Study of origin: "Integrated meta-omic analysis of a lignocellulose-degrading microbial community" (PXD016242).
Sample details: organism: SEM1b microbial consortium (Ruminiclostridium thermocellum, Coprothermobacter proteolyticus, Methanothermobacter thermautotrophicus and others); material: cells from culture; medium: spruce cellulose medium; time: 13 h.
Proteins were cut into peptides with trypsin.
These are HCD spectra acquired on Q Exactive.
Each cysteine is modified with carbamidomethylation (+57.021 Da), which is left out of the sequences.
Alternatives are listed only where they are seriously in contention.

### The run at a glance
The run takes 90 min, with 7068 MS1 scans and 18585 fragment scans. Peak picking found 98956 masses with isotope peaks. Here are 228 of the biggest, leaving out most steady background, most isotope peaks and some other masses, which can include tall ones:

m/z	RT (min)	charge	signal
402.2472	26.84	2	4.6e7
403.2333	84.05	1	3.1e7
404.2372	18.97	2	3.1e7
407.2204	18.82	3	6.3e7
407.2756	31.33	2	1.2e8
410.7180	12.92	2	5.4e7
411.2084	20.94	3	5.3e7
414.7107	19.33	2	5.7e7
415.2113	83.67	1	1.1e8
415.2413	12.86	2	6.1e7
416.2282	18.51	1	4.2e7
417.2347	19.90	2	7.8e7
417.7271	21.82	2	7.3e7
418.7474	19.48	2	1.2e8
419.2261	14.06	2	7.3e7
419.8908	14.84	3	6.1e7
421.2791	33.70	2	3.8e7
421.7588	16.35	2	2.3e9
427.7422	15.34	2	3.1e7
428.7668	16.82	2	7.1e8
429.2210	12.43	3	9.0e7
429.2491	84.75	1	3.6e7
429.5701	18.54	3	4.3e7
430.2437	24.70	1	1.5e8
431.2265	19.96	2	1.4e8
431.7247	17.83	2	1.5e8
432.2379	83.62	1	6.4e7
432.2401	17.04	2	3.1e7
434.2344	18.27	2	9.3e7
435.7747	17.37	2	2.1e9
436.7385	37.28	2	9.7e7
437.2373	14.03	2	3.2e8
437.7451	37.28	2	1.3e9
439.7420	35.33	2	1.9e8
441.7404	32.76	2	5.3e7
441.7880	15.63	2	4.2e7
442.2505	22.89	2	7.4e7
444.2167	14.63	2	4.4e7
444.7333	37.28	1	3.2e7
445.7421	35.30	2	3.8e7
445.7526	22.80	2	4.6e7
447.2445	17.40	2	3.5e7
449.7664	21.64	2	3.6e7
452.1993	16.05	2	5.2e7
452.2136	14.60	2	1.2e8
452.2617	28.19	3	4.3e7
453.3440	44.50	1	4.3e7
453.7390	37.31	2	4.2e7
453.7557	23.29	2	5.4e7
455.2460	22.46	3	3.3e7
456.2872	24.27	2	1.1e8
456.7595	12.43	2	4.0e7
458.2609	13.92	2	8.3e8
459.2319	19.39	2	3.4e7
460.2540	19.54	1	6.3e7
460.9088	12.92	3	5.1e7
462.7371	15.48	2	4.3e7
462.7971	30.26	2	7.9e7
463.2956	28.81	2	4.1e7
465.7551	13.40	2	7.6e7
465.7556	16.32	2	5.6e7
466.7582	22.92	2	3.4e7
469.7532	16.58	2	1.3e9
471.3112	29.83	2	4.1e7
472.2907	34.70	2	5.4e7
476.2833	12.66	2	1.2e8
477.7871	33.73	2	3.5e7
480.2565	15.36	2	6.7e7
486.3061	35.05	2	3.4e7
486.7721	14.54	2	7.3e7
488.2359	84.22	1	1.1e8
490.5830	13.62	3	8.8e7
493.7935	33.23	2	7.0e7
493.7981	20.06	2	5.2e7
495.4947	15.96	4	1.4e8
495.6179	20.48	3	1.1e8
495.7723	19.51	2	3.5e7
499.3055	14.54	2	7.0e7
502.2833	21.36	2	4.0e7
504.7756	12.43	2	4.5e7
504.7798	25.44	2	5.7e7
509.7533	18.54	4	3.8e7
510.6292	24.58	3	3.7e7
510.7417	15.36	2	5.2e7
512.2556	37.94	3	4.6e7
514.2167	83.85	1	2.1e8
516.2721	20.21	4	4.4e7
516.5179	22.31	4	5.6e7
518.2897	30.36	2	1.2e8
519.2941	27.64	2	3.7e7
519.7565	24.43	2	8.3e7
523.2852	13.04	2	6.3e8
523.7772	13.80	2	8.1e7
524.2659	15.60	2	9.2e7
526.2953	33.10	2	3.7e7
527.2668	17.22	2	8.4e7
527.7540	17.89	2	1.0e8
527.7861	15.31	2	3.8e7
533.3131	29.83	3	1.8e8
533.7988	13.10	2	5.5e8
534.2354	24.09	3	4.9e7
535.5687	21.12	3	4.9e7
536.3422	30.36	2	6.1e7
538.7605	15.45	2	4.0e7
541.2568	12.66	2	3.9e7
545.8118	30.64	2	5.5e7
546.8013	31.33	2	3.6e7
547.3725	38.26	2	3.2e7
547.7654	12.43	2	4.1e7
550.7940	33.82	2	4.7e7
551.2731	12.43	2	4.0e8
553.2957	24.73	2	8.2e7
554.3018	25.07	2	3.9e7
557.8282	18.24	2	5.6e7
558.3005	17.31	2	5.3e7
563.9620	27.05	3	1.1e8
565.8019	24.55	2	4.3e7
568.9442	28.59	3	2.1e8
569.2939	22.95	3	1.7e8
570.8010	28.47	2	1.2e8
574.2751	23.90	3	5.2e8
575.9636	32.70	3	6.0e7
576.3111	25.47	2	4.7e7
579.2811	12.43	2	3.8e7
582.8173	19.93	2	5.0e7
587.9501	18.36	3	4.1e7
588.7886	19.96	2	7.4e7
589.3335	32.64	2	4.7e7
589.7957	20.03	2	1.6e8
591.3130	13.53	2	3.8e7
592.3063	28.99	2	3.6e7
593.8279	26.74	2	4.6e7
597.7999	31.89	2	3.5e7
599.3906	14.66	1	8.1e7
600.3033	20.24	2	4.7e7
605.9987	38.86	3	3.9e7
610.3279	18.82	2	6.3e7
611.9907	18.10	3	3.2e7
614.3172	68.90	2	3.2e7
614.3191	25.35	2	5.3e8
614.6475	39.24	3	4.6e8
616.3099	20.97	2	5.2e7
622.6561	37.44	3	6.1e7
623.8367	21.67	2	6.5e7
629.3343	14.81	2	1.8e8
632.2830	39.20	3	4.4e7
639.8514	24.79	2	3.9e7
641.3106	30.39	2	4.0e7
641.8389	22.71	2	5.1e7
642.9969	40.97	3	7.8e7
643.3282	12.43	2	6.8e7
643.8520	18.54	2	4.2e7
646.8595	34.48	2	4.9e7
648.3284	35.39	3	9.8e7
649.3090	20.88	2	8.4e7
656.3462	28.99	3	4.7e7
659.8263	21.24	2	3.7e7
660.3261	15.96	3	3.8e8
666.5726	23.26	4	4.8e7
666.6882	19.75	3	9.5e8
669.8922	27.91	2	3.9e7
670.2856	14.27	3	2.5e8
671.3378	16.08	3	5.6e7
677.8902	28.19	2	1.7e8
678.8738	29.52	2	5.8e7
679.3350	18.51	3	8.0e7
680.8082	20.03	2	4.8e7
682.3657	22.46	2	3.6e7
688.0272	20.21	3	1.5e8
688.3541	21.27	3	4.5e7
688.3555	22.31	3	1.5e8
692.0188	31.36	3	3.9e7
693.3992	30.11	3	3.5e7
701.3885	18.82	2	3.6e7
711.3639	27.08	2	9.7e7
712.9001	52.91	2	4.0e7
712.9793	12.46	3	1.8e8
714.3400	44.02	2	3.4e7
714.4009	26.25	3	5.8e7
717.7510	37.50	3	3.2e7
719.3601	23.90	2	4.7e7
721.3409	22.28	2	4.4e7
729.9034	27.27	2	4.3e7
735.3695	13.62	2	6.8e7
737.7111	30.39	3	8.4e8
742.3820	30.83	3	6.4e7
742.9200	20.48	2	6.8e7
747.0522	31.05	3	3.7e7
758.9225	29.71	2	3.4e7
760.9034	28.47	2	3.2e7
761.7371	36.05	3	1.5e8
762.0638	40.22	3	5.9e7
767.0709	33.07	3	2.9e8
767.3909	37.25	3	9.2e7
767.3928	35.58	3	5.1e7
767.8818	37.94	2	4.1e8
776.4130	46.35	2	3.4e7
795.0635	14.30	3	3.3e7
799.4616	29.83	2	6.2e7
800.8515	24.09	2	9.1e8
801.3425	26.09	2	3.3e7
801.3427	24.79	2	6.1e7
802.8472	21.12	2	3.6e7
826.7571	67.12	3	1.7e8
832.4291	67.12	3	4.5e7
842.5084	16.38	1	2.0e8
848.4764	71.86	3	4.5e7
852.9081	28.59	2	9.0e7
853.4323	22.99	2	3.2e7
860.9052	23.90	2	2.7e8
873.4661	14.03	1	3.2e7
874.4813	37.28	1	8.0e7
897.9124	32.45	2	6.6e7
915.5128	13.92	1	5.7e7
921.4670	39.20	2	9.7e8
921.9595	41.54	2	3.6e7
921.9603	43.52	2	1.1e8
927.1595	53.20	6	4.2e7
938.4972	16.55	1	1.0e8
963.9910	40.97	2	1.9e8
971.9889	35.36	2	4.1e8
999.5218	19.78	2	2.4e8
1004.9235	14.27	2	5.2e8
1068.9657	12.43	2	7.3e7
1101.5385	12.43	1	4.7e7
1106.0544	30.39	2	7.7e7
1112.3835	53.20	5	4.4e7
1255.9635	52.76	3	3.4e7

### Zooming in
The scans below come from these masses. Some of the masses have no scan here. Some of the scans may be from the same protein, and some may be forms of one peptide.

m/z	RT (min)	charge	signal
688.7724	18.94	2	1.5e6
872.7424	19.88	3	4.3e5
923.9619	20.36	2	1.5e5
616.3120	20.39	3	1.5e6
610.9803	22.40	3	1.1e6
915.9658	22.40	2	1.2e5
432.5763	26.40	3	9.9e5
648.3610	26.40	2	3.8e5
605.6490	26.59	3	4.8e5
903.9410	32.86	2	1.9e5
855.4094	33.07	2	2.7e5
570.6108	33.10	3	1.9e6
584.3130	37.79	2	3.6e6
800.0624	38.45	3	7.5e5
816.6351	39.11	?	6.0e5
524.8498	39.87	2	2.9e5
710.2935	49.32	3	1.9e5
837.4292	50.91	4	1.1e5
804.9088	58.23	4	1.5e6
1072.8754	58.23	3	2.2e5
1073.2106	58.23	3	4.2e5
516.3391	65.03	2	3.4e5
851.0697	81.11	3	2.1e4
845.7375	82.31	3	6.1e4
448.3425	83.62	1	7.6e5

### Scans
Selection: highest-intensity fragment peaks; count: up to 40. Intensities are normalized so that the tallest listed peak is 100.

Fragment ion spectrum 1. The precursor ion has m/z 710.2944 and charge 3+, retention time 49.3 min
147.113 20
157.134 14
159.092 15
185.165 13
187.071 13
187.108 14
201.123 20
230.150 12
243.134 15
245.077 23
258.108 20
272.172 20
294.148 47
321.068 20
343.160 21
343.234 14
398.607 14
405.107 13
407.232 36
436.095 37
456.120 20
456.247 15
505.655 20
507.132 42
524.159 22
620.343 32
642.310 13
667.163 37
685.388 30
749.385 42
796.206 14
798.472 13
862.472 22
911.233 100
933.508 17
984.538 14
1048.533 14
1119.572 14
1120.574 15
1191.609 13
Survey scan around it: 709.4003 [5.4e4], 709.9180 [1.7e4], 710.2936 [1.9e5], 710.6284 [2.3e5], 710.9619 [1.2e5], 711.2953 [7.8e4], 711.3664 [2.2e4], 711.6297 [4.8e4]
Hits:
#1 CCDACEDVADAIENVIM[+15.9949]K (0.99)
Identified fragments:
911.233: b7
294.148: y2
749.385: y6
507.132: b4
436.095: b3
667.163: b5
407.232: y3
620.343: y5
685.388: y6-CH4SO
245.077: int ED
862.472: y7
343.160: int ENV
147.113: y1
321.068: b2
258.108: int ADA
933.508: y8
243.134: int IE
1120.574: y10+i
456.247: int IENV
1048.533: y9
343.234: y3-CH4SO
1119.572: y10
796.206: b6
984.538: y9-CH4SO
187.071: int DA
405.107: int CED
798.472: y7-CH4SO
230.150: y2-CH4SO

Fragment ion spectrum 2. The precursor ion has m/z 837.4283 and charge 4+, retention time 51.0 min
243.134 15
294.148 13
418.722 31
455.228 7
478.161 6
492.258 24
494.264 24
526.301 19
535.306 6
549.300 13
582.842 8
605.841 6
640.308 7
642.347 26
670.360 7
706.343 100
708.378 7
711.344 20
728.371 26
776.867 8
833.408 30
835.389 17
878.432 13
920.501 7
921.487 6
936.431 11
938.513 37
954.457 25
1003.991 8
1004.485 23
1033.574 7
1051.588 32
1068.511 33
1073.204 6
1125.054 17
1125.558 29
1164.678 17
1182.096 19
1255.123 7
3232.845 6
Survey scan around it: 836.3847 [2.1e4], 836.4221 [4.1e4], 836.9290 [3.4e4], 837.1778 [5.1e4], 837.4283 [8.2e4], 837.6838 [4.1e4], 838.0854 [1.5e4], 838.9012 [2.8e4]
Hits:
#1 KSQNLHQFIIEVNQLEEEGDRLFTEATR picked at isotope +2 (0.85)
Identified fragments:
1068.511: y18(2+)
418.722: b7(2+)
833.408: y14(2+)
1125.558: y19(2+)+i
954.457: y16(2+)
492.258: b8(2+)
1004.485: y17(2+)+i
1125.054: y19(2+)
243.134: int IE
1003.991: y17(2+)
776.867: y13(2+)
1255.123: y21(2+)
708.378: b6

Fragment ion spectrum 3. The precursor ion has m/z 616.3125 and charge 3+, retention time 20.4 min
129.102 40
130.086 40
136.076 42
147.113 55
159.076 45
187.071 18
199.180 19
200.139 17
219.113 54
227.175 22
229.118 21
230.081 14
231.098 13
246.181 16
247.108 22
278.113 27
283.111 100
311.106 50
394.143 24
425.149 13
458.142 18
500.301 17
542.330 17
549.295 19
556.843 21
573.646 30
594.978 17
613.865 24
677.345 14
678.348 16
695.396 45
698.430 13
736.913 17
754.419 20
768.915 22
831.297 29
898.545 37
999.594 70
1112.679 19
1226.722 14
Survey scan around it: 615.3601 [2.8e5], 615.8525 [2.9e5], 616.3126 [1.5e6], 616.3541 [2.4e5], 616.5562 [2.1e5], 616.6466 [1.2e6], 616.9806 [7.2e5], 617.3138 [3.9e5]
Hits:
#1 M[+15.9949]YM[+15.9949]YNITSIRPQAVK (0.99)
Identified fragments:
283.111: a2
999.594: y9
147.113: y1
311.106: b2
695.396: y12(2+)
136.076: immonium Y
130.086: y1-NH3
129.102: y1-H2O
898.545: y8
278.113: int YN
394.143: b3-CH4SO
613.865: y11(2+)
247.108: b2-CH4SO
768.915: y13(2+)
556.843: y10(2+)
1112.679: y10
458.142: b3
542.330: y5
594.978: p-CH4SO(3+)
500.301: y9(2+)
736.913: y13-CH4SO(2+)
246.181: y2
1226.722: y11
425.149: int M[+15.9949]YN
698.430: y6

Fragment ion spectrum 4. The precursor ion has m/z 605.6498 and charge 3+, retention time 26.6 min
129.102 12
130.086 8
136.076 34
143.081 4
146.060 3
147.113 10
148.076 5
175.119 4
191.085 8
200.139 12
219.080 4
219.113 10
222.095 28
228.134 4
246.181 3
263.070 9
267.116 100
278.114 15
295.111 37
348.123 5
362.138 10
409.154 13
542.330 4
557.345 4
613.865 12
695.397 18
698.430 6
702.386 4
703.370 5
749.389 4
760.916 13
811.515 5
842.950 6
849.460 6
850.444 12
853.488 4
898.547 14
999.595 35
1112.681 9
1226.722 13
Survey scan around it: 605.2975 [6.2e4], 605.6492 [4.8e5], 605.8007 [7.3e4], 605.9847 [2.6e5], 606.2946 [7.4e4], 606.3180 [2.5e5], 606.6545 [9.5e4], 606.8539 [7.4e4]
Compared with scan 3, this peptide measures about 31.99 Da lighter. The peaks in common include that scan's y5, y6, y8, y9, y10, y11, y11(2+) and y12(2+).
Hits:
#1 MYMYNITSIRPQAVK (0.99)
Identified fragments:
267.116: a2
295.111: b2
999.595: y9
136.076: immonium Y
695.397: y12(2+)
278.114: int YN
898.547: y8
409.154: int MYN
760.916: y13(2+)
1226.722: y11
129.102: y1-H2O
613.865: y11(2+)
200.139: int NI-CO
147.113: y1
1112.681: y10
130.086: y1-NH3
698.430: y6
811.515: y7
228.134: int NI
542.330: y5
246.181: y2

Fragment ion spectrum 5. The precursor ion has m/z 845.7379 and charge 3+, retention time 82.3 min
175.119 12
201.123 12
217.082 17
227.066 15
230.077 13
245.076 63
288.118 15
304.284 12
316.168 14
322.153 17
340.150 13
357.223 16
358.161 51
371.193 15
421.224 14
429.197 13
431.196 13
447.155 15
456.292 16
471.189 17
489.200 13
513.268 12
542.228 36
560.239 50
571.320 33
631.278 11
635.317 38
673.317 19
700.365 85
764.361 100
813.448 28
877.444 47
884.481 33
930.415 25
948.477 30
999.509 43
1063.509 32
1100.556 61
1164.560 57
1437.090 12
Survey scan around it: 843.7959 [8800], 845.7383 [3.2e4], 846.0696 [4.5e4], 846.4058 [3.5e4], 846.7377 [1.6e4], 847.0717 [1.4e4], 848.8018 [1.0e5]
Hits:
#1 EDIMALADAIDNVTDAIEDVVM[+15.9949]R (0.99)
Identified fragments:
764.361: y6
700.365: y6-CH4SO
245.076: b2
1100.556: y10-CH4SO
1164.560: y10
358.161: b3
560.239: b5
877.444: y7
999.509: y9-CH4SO
635.317: y5
542.228: b5-H2O
884.481: y8-CH4SO
571.320: y5-CH4SO
1063.509: y9
948.477: y8
813.448: y7-CH4SO
930.415: b9
673.317: b6
217.082: a2
322.153: y2
471.189: b4-H2O
357.223: y3-CH4SO
456.292: y4-CH4SO
371.193: int ALAD
288.118: int TDA
227.066: b2-H2O
421.224: y3
316.168: int IMA
431.196: int DIMA
230.077: int DN
429.197: int DAIE
340.150: b3-H2O
489.200: b4
175.119: y1
201.123: int VT

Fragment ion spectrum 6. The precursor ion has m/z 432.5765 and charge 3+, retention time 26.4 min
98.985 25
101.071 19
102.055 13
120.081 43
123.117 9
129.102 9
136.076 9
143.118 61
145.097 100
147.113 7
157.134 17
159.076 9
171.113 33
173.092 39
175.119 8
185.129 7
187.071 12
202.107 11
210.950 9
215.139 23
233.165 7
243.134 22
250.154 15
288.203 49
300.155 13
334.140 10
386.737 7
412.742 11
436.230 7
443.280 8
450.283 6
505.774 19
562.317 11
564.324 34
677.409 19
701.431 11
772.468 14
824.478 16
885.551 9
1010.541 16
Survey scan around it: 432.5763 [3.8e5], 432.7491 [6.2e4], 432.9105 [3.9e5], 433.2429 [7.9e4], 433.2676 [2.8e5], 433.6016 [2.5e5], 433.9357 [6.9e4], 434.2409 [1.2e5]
Hits:
#1 TALGEFINFRK (0.99)
Identified fragments:
145.097: a2
143.118: int LG-CO
120.081: immonium F
173.092: b2
564.324: y4
171.113: int LG
505.774: y8(2+)
677.409: y5
157.134: int AL-CO
1010.541: y8
824.478: y6
102.055: immonium E
300.155: int LGE
187.071: int GE
562.317: y9(2+)
412.742: y6(2+)
334.140: int GEF
129.102: y1-H2O
159.076: int GE-CO
147.113: y1
185.129: int AL
450.283: y3

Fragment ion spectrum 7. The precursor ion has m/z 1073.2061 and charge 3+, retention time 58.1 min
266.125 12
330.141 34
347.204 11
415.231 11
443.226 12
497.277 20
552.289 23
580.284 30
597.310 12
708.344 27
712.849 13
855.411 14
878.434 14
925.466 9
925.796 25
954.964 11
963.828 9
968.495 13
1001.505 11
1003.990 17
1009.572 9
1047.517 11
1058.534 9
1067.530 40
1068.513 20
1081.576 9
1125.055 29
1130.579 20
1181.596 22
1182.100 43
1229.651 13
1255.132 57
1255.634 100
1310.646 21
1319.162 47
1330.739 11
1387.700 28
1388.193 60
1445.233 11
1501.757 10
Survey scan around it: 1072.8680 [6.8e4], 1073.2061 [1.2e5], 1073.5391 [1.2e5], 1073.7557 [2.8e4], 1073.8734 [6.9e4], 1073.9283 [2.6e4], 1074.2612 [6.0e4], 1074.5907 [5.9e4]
Hits:
#1 SQNLHQFIIEVNQLEEEGDRLFTEATR picked at isotope +1 (0.90)
Identified fragments:
1255.634: y21(2+)+i
1388.193: y23(2+)+i
1255.132: y21(2+)
1319.162: y22(2+)
1182.100: y20(2+)+i
330.141: b3
580.284: b5
1125.055: y19(2+)
1387.700: y23(2+)
708.344: b6
552.289: a5
1181.596: y20(2+)
1310.646: y22-NH3(2+)
1068.513: y18(2+)
497.277: y8(2+)
1003.990: y17(2+)
855.411: b7
968.495: b8
266.125: int HQ
443.226: b4
347.204: y3
415.231: a4
1081.576: b9

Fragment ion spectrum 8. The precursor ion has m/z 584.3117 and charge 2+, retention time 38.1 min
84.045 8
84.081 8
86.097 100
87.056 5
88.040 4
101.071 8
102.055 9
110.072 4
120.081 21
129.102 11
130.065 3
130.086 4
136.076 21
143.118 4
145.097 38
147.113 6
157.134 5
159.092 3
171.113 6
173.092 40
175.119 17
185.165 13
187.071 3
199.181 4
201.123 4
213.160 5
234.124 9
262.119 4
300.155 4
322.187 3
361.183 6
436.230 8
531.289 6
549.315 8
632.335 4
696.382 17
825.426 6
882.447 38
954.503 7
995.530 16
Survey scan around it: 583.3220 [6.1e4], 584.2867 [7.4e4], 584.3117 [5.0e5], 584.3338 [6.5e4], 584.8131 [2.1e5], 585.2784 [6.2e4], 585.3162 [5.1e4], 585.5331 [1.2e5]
Relative to scan 6, this peptide measures about 128.10 Da lighter. The peaks in common include scan 6's b2. Moved by the same mass: that scan's y3 to 322.187 (y2 here), y4 to 436.230 (y3 here), y5 to 549.315 (y4 here), y6 to 696.382 (y5 here), y8 to 882.447 (y7 here).
Hits:
#1 TALGEFINFR (0.99)
Identified fragments:
86.097: immonium L/I
173.092: b2
882.447: y7
145.097: a2
120.081: immonium F
696.382: y5
175.119: y1
995.530: y8
234.124: int NF-CO
102.055: immonium E
549.315: y4
436.230: y3
84.045: immonium E-H2O
171.113: int LG
825.426: y6
87.056: immonium N
300.155: int LGE
143.118: int LG-CO
262.119: int NF
187.071: int GE
322.187: y2

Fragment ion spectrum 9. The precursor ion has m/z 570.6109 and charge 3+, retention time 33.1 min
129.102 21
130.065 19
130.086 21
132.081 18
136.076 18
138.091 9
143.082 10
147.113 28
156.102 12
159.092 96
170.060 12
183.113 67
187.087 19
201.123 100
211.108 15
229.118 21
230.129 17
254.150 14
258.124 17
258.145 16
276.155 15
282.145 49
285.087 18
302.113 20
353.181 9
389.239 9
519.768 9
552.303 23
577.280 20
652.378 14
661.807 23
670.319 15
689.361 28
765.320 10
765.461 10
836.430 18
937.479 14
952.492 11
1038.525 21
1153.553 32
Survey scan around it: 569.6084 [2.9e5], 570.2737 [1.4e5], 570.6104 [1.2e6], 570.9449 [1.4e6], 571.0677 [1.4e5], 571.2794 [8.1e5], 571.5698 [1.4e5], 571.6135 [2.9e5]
Hits:
#1 EVAAWDTTFHYLEK (0.99)
Identified fragments:
201.123: a2
159.092: immonium W
282.145: b3-H2O
1153.553: y9
147.113: y1
689.361: y5
552.303: y4
661.807: y10-NH3(2+)
129.102: y1-H2O
1038.525: y8
130.086: y1-NH3
229.118: b2
302.113: int WD
577.280: y9(2+)
836.430: y6
136.076: immonium Y
258.124: int AW
230.129: int AW-CO
258.145: y2-H2O
211.108: b2-H2O
670.319: y10(2+)
276.155: y2
937.479: y7
143.082: int AA
389.239: y3
519.768: y8(2+)
353.181: b4-H2O

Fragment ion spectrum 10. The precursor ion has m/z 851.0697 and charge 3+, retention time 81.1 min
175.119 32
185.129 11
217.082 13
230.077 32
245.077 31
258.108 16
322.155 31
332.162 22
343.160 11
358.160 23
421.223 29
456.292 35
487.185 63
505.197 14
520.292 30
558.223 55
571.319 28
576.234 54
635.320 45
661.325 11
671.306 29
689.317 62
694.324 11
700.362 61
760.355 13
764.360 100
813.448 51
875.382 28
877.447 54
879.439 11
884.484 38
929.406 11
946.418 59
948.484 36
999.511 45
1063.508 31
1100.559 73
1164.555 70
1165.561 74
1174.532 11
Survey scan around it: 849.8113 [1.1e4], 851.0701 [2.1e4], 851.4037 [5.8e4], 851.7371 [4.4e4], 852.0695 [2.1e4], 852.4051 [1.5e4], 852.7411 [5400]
Relative to scan 5, the neutral mass is about 16.00 Da heavier. The peaks in common include scan 5's y2, y3, y5, y6, y7, y8, y9 and y10. Moved by the same mass: scan 5's b4 to 505.197, b5 to 576.234, b6 to 689.317, b9 to 946.418.
Hits:
#1 EDIM[+15.9949]ALADAIDNVTDAIEDVVM[+15.9949]R (0.99)
Identified fragments:
764.360: y6
1165.561: y10+i
1100.559: y10-CH4SO
1164.555: y10
487.185: b4-H2O
689.317: b6
700.362: y6-CH4SO
946.418: b9
558.223: b5-H2O
576.234: b5
877.447: y7
813.448: y7-CH4SO
999.511: y9-CH4SO
635.320: y5
884.484: y8-CH4SO
948.484: y8
456.292: y4-CH4SO
175.119: y1
230.077: int DN
322.155: y2
245.077: b2
1063.508: y9
520.292: y4
421.223: y3
671.306: b6-H2O
571.319: y5-CH4SO
875.382: b8
358.160: b3
332.162: int IM[+15.9949]A
258.108: int ADA
505.197: b4
217.082: a2
760.355: b7
185.129: int AL
343.160: int IDN
1174.532: b11
661.325: a6

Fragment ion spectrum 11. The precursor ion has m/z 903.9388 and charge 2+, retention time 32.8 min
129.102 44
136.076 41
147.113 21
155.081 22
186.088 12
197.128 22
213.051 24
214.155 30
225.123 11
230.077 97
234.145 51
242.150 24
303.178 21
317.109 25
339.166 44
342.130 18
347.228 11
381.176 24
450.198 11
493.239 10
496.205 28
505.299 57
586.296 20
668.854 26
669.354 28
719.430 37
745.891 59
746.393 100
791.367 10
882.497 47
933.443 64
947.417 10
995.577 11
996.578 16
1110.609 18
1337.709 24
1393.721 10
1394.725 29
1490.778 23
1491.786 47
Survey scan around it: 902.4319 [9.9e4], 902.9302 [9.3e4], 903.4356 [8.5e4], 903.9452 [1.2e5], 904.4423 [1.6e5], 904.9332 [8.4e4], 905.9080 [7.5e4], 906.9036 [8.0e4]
Hits:
#1 NDSPGPEDIYTIGTISK (0.99)
Identified fragments:
746.393: y14(2+)+i
230.077: b2
745.891: y14(2+)
505.299: y5
234.145: y2
882.497: y8
129.102: y1-H2O
339.166: int SPGP
136.076: immonium Y
719.430: y7
669.354: y12(2+)+i
496.205: int PGPED
668.854: y12(2+)
317.109: b3
381.176: int PGPE
213.051: b2-NH3
1490.778: y14
155.081: int PG
147.113: y1
342.130: int PED
1110.609: y10
347.228: y3
995.577: y9
1393.721: y13

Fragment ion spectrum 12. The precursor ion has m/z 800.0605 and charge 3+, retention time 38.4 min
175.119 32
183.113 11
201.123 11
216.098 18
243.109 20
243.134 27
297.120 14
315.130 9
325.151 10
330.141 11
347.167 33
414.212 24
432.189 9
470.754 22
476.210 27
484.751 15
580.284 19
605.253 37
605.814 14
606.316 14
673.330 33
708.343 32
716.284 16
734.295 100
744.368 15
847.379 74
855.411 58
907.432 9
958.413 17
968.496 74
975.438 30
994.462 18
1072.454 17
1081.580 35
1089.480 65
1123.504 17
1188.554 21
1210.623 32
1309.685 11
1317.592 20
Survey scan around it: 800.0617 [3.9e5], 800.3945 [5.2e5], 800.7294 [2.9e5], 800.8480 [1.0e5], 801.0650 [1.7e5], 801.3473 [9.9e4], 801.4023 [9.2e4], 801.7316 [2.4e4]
Hits:
#1 SQNLHQFIIEVNQLEEEGDR (0.99)
Identified fragments:
734.295: y6
968.496: b8
847.379: y7
1089.480: y9
855.411: b7
605.253: y5
1081.580: b9
347.167: y3
1210.623: b10
708.343: b6
175.119: y1
975.438: y8
243.134: int IE
476.210: y4
1188.554: y10
243.109: int QN
1317.592: y11
580.284: b5
216.098: b2
1072.454: y9-NH3
958.413: y8-NH3
716.284: y6-H2O
484.751: b8(2+)
606.316: b10(2+)+i
605.814: b10(2+)
330.141: b3
1309.685: b11

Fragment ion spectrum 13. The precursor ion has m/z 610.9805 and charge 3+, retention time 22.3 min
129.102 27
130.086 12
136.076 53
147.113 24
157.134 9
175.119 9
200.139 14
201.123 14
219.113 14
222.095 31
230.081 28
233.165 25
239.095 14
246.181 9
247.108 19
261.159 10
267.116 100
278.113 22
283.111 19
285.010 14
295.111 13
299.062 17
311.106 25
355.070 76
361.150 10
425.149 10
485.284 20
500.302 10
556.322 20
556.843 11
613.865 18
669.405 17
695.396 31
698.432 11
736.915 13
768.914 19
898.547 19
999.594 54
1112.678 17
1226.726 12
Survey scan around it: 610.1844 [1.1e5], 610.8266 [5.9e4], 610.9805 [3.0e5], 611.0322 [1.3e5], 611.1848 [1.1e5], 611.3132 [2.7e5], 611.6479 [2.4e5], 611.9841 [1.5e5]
Relative to scan 3, the neutral mass is about 16.00 Da lighter. Recurring here: scan 3's y9, y9(2+), y10, y10(2+), y11, y11(2+), y12(2+) and y13(2+). Shifted by that mass: scan 3's b2 to 295.111.
Hits:
#1 MYM[+15.9949]YNITSIRPQAVK (0.95)
Identified fragments:
267.116: a2
999.594: y9
136.076: immonium Y
695.396: y12(2+)
129.102: y1-H2O
311.106: int YM[+15.9949]
147.113: y1
278.113: int YN
283.111: int YM[+15.9949]-CO
768.914: y13(2+)
898.547: y8
613.865: y11(2+)
1112.678: y10
201.123: int SI
736.915: y13-CH4SO(2+)
295.111: b2
130.086: y1-NH3
1226.726: y11
698.432: y6
556.843: y10(2+)
425.149: int M[+15.9949]YN
500.302: y9(2+)
246.181: y2

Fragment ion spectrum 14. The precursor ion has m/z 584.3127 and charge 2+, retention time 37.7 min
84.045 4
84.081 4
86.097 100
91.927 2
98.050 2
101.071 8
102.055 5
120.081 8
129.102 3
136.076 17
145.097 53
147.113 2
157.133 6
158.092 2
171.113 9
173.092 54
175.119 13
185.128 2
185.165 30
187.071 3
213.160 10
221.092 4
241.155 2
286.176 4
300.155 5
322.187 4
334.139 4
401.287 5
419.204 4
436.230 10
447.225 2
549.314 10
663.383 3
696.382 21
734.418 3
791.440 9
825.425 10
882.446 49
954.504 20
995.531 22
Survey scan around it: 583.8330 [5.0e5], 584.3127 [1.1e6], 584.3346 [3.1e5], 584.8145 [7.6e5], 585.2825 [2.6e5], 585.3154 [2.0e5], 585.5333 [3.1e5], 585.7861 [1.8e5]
Same precursor as scan 8 and at about the same time. Recurring here: scan 8's y1, y2, y3, y4, y5, y6, y7 and y8.
Hits:
#1 TALGEFINFR (0.99)
Identified fragments:
86.097: immonium L/I
173.092: b2
145.097: a2
882.446: y7
995.531: y8
696.382: y5
175.119: y1
436.230: y3
549.314: y4
825.425: y6
171.113: int LG
120.081: immonium F
157.133: int AL-CO
102.055: immonium E
300.155: int LGE
322.187: y2
84.045: immonium E-H2O
334.139: int GEF
419.204: y3-NH3
286.176: b3
187.071: int GE
447.225: int LGEF
185.128: int AL
158.092: y1-NH3

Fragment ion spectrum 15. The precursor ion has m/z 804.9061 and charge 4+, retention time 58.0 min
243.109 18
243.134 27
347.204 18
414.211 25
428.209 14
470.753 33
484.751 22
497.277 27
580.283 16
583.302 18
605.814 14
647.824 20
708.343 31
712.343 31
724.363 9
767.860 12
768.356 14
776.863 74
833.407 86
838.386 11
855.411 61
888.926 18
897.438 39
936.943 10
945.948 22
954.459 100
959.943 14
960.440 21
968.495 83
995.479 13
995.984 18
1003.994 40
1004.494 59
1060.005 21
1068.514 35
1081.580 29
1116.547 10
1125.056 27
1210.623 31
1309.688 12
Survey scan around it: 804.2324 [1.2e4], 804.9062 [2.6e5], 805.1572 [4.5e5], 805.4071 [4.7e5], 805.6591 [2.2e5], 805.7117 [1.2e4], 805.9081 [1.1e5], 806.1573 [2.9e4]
Compared with scan 12, the neutral mass is about 818.44 Da heavier. Recurring here: that scan's b6, b7, b8, b8(2+), b9, b10, b10(2+) and b11.
Hits:
#1 SQNLHQFIIEVNQLEEEGDRLFTEATR (0.99)
Identified fragments:
954.459: y16(2+)
833.407: y14(2+)
968.495: b8
776.863: y13(2+)
855.411: b7
1004.494: y17(2+)+i
1003.994: y17(2+)
897.438: y15(2+)
1068.514: y18(2+)
712.343: y12(2+)
1210.623: b10
708.343: b6
1081.580: b9
1125.056: y19(2+)
497.277: y8(2+)
243.134: int IE
484.751: b8(2+)
945.948: y16-NH3(2+)
1060.005: y18-NH3(2+)
647.824: y11(2+)
888.926: y15-NH3(2+)
347.204: y3
583.302: y10(2+)
995.984: y17-NH3(2+)+i
243.109: int QN
580.283: b5
428.209: b7(2+)
605.814: b10(2+)
768.356: y13-NH3(2+)
995.479: y17-NH3(2+)
767.860: y13-H2O(2+)
1309.688: b11
838.386: b7-NH3
1116.547: y19-NH3(2+)
724.363: y6

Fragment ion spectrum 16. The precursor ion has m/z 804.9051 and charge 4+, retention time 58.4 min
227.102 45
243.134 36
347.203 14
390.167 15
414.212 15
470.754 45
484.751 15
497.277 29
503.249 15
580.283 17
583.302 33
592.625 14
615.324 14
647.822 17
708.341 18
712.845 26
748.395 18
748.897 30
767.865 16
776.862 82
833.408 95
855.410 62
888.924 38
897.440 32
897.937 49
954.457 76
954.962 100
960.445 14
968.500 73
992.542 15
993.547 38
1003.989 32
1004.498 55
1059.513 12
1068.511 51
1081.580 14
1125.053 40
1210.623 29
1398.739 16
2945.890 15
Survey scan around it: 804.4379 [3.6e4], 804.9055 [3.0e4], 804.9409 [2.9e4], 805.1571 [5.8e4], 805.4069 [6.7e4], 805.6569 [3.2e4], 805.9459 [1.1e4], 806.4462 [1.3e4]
Same precursor as scan 15 and at about the same time. The peaks in common include that scan's y11(2+), y13(2+), y14(2+), y15(2+), y16(2+), y17(2+), y18(2+) and y19(2+).
Hits:
#1 SQNLHQFIIEVNQLEEEGDRLFTEATR (0.99)
Identified fragments:
954.962: y16(2+)+i
833.408: y14(2+)
776.862: y13(2+)
954.457: y16(2+)
968.500: b8
855.410: b7
1004.498: y17(2+)+i
1068.511: y18(2+)
897.937: y15(2+)+i
1125.053: y19(2+)
993.547: y8
888.924: y15-NH3(2+)
243.134: int IE
583.302: y10(2+)
897.440: y15(2+)
1003.989: y17(2+)
1210.623: b10
497.277: y8(2+)
708.341: b6
647.822: y11(2+)
580.283: b5
767.865: y13-H2O(2+)
484.751: b8(2+)
1081.580: b9
347.203: y3
1059.513: y18-H2O(2+)

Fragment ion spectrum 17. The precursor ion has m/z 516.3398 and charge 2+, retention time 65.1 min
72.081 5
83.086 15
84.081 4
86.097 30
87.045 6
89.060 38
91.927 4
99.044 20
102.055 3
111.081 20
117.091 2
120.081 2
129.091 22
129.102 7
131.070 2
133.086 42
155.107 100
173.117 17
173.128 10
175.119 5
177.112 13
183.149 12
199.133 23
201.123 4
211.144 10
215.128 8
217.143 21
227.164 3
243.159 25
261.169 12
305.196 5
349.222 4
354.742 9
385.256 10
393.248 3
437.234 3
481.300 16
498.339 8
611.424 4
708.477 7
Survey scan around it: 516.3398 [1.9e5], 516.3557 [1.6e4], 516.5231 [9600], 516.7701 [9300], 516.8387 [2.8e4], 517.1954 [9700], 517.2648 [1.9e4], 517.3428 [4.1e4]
Hits:
#1 [-17.0265]-QVLPLLPLR (0.90)
Identified fragments:
86.097: immonium L/I
385.256: y3
354.742: y6(2+)
498.339: y4
708.477: y6
72.081: immonium V
175.119: y1
611.424: y5

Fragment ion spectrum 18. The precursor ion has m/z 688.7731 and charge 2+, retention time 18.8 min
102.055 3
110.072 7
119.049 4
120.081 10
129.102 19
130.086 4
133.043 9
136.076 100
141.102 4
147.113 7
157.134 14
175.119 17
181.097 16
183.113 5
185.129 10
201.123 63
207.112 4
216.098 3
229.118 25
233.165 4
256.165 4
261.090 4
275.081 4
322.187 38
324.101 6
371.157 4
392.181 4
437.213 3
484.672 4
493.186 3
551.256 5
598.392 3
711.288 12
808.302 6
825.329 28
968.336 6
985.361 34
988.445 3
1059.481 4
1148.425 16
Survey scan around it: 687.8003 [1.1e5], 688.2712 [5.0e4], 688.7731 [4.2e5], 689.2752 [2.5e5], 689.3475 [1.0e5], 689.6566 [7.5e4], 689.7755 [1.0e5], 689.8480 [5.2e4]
Hits:
#1 DLYCNCNDFR (0.99)
Identified fragments:
136.076: immonium Y
201.123: a2
322.187: y2
985.361: y7
825.329: y6
229.118: b2
175.119: y1
1148.425: y8
711.288: y5
120.081: immonium F
133.043: immonium C(cam)
324.101: int YC
808.302: y6-NH3
968.336: y7-NH3
551.256: y4
275.081: int CN
392.181: b3
484.672: y7-NH3(2+)
437.213: y3
493.186: y7(2+)

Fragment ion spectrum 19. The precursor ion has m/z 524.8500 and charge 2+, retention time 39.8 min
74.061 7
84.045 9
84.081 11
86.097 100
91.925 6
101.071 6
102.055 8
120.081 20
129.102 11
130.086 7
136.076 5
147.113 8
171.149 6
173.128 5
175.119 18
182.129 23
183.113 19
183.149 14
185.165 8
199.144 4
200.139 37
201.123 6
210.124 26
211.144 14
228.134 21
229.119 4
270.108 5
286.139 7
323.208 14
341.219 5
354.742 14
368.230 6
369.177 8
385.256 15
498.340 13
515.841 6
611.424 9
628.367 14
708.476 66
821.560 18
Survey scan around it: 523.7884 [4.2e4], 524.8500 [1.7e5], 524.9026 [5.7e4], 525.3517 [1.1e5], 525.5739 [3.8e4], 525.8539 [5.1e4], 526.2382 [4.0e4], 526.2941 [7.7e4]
Compared with scan 17, the neutral mass is about 17.02 Da heavier. Recurring here: scan 17's y1, y3, y4, y5, y6 and y6(2+).
Hits:
#1 QVLPLLPLR (0.99)
Identified fragments:
86.097: immonium L/I
708.476: y6
200.139: a2
210.124: b2-H2O
228.134: b2
821.560: y7
175.119: y1
385.256: y3
183.149: int LP-CO
211.144: int LP
323.208: b3-H2O
354.742: y6(2+)
498.340: y4
611.424: y5
84.045: immonium Q-NH3
515.841: p-H2O(2+)
368.230: y3-NH3
101.071: a1
341.219: b3

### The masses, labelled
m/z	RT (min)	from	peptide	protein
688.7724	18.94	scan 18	DLYCNCNDFR	Phosphate transport regulator (A3DJR8)
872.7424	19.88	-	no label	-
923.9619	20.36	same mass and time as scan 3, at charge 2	M[+15.9949]YM[+15.9949]YNITSIRPQAVK	Phosphate transport regulator (A3DJR8)
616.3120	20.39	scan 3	M[+15.9949]YM[+15.9949]YNITSIRPQAVK	Phosphate transport regulator (A3DJR8)
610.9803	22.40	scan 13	MYM[+15.9949]YNITSIRPQAVK	Phosphate transport regulator (A3DJR8)
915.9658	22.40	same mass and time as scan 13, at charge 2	MYM[+15.9949]YNITSIRPQAVK	Phosphate transport regulator (A3DJR8)
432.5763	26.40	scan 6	TALGEFINFRK	Phosphate transport regulator (A3DJR8)
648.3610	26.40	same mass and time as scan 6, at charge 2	TALGEFINFRK	Phosphate transport regulator (A3DJR8)
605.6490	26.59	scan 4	MYMYNITSIRPQAVK	Phosphate transport regulator (A3DJR8)
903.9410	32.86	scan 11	NDSPGPEDIYTIGTISK	lon
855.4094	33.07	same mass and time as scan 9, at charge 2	EVAAWDTTFHYLEK	Phosphate transport regulator (A3DJR8)
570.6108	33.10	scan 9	EVAAWDTTFHYLEK	Phosphate transport regulator (A3DJR8)
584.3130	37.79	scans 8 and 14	TALGEFINFR	Phosphate transport regulator (A3DJR8)
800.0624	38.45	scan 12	SQNLHQFIIEVNQLEEEGDR	Phosphate transport regulator (A3DJR8)
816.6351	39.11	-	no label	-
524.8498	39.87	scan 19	QVLPLLPLR	lon
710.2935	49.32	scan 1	CCDACEDVADAIENVIM[+15.9949]K	Phosphate transport regulator (A3DJR8)
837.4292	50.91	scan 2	KSQNLHQFIIEVNQLEEEGDRLFTEATR picked at isotope +2	Phosphate transport regulator (A3DJR8)
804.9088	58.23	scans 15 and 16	SQNLHQFIIEVNQLEEEGDRLFTEATR	Phosphate transport regulator (A3DJR8)
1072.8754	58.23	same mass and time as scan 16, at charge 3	SQNLHQFIIEVNQLEEEGDRLFTEATR	Phosphate transport regulator (A3DJR8)
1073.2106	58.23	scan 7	SQNLHQFIIEVNQLEEEGDRLFTEATR picked at isotope +1	Phosphate transport regulator (A3DJR8)
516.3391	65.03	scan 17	[-17.0265]-QVLPLLPLR	lon
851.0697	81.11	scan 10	EDIM[+15.9949]ALADAIDNVTDAIEDVVM[+15.9949]R	Phosphate transport regulator (A3DJR8)
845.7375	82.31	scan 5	EDIMALADAIDNVTDAIEDVVM[+15.9949]R	Phosphate transport regulator (A3DJR8)
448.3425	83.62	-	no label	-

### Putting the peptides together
- Scans 1, 2, 3, 4, 5, 6, 7, 8, 9, 10, 12, 13, 14, 15, 16 and 18: 10 peptides of Phosphate transport regulator (Cthe_3001, A3DJR8, Acetivibrio thermocellus). These scans cover residues 75-112 and 126-205 of its 207 residues.
- Scans 11, 17 and 19: 2 peptides of Lon protease (lon, A3DBJ4, Acetivibrio thermocellus). These scans cover residues 11-19 and 62-78 of its 815 residues.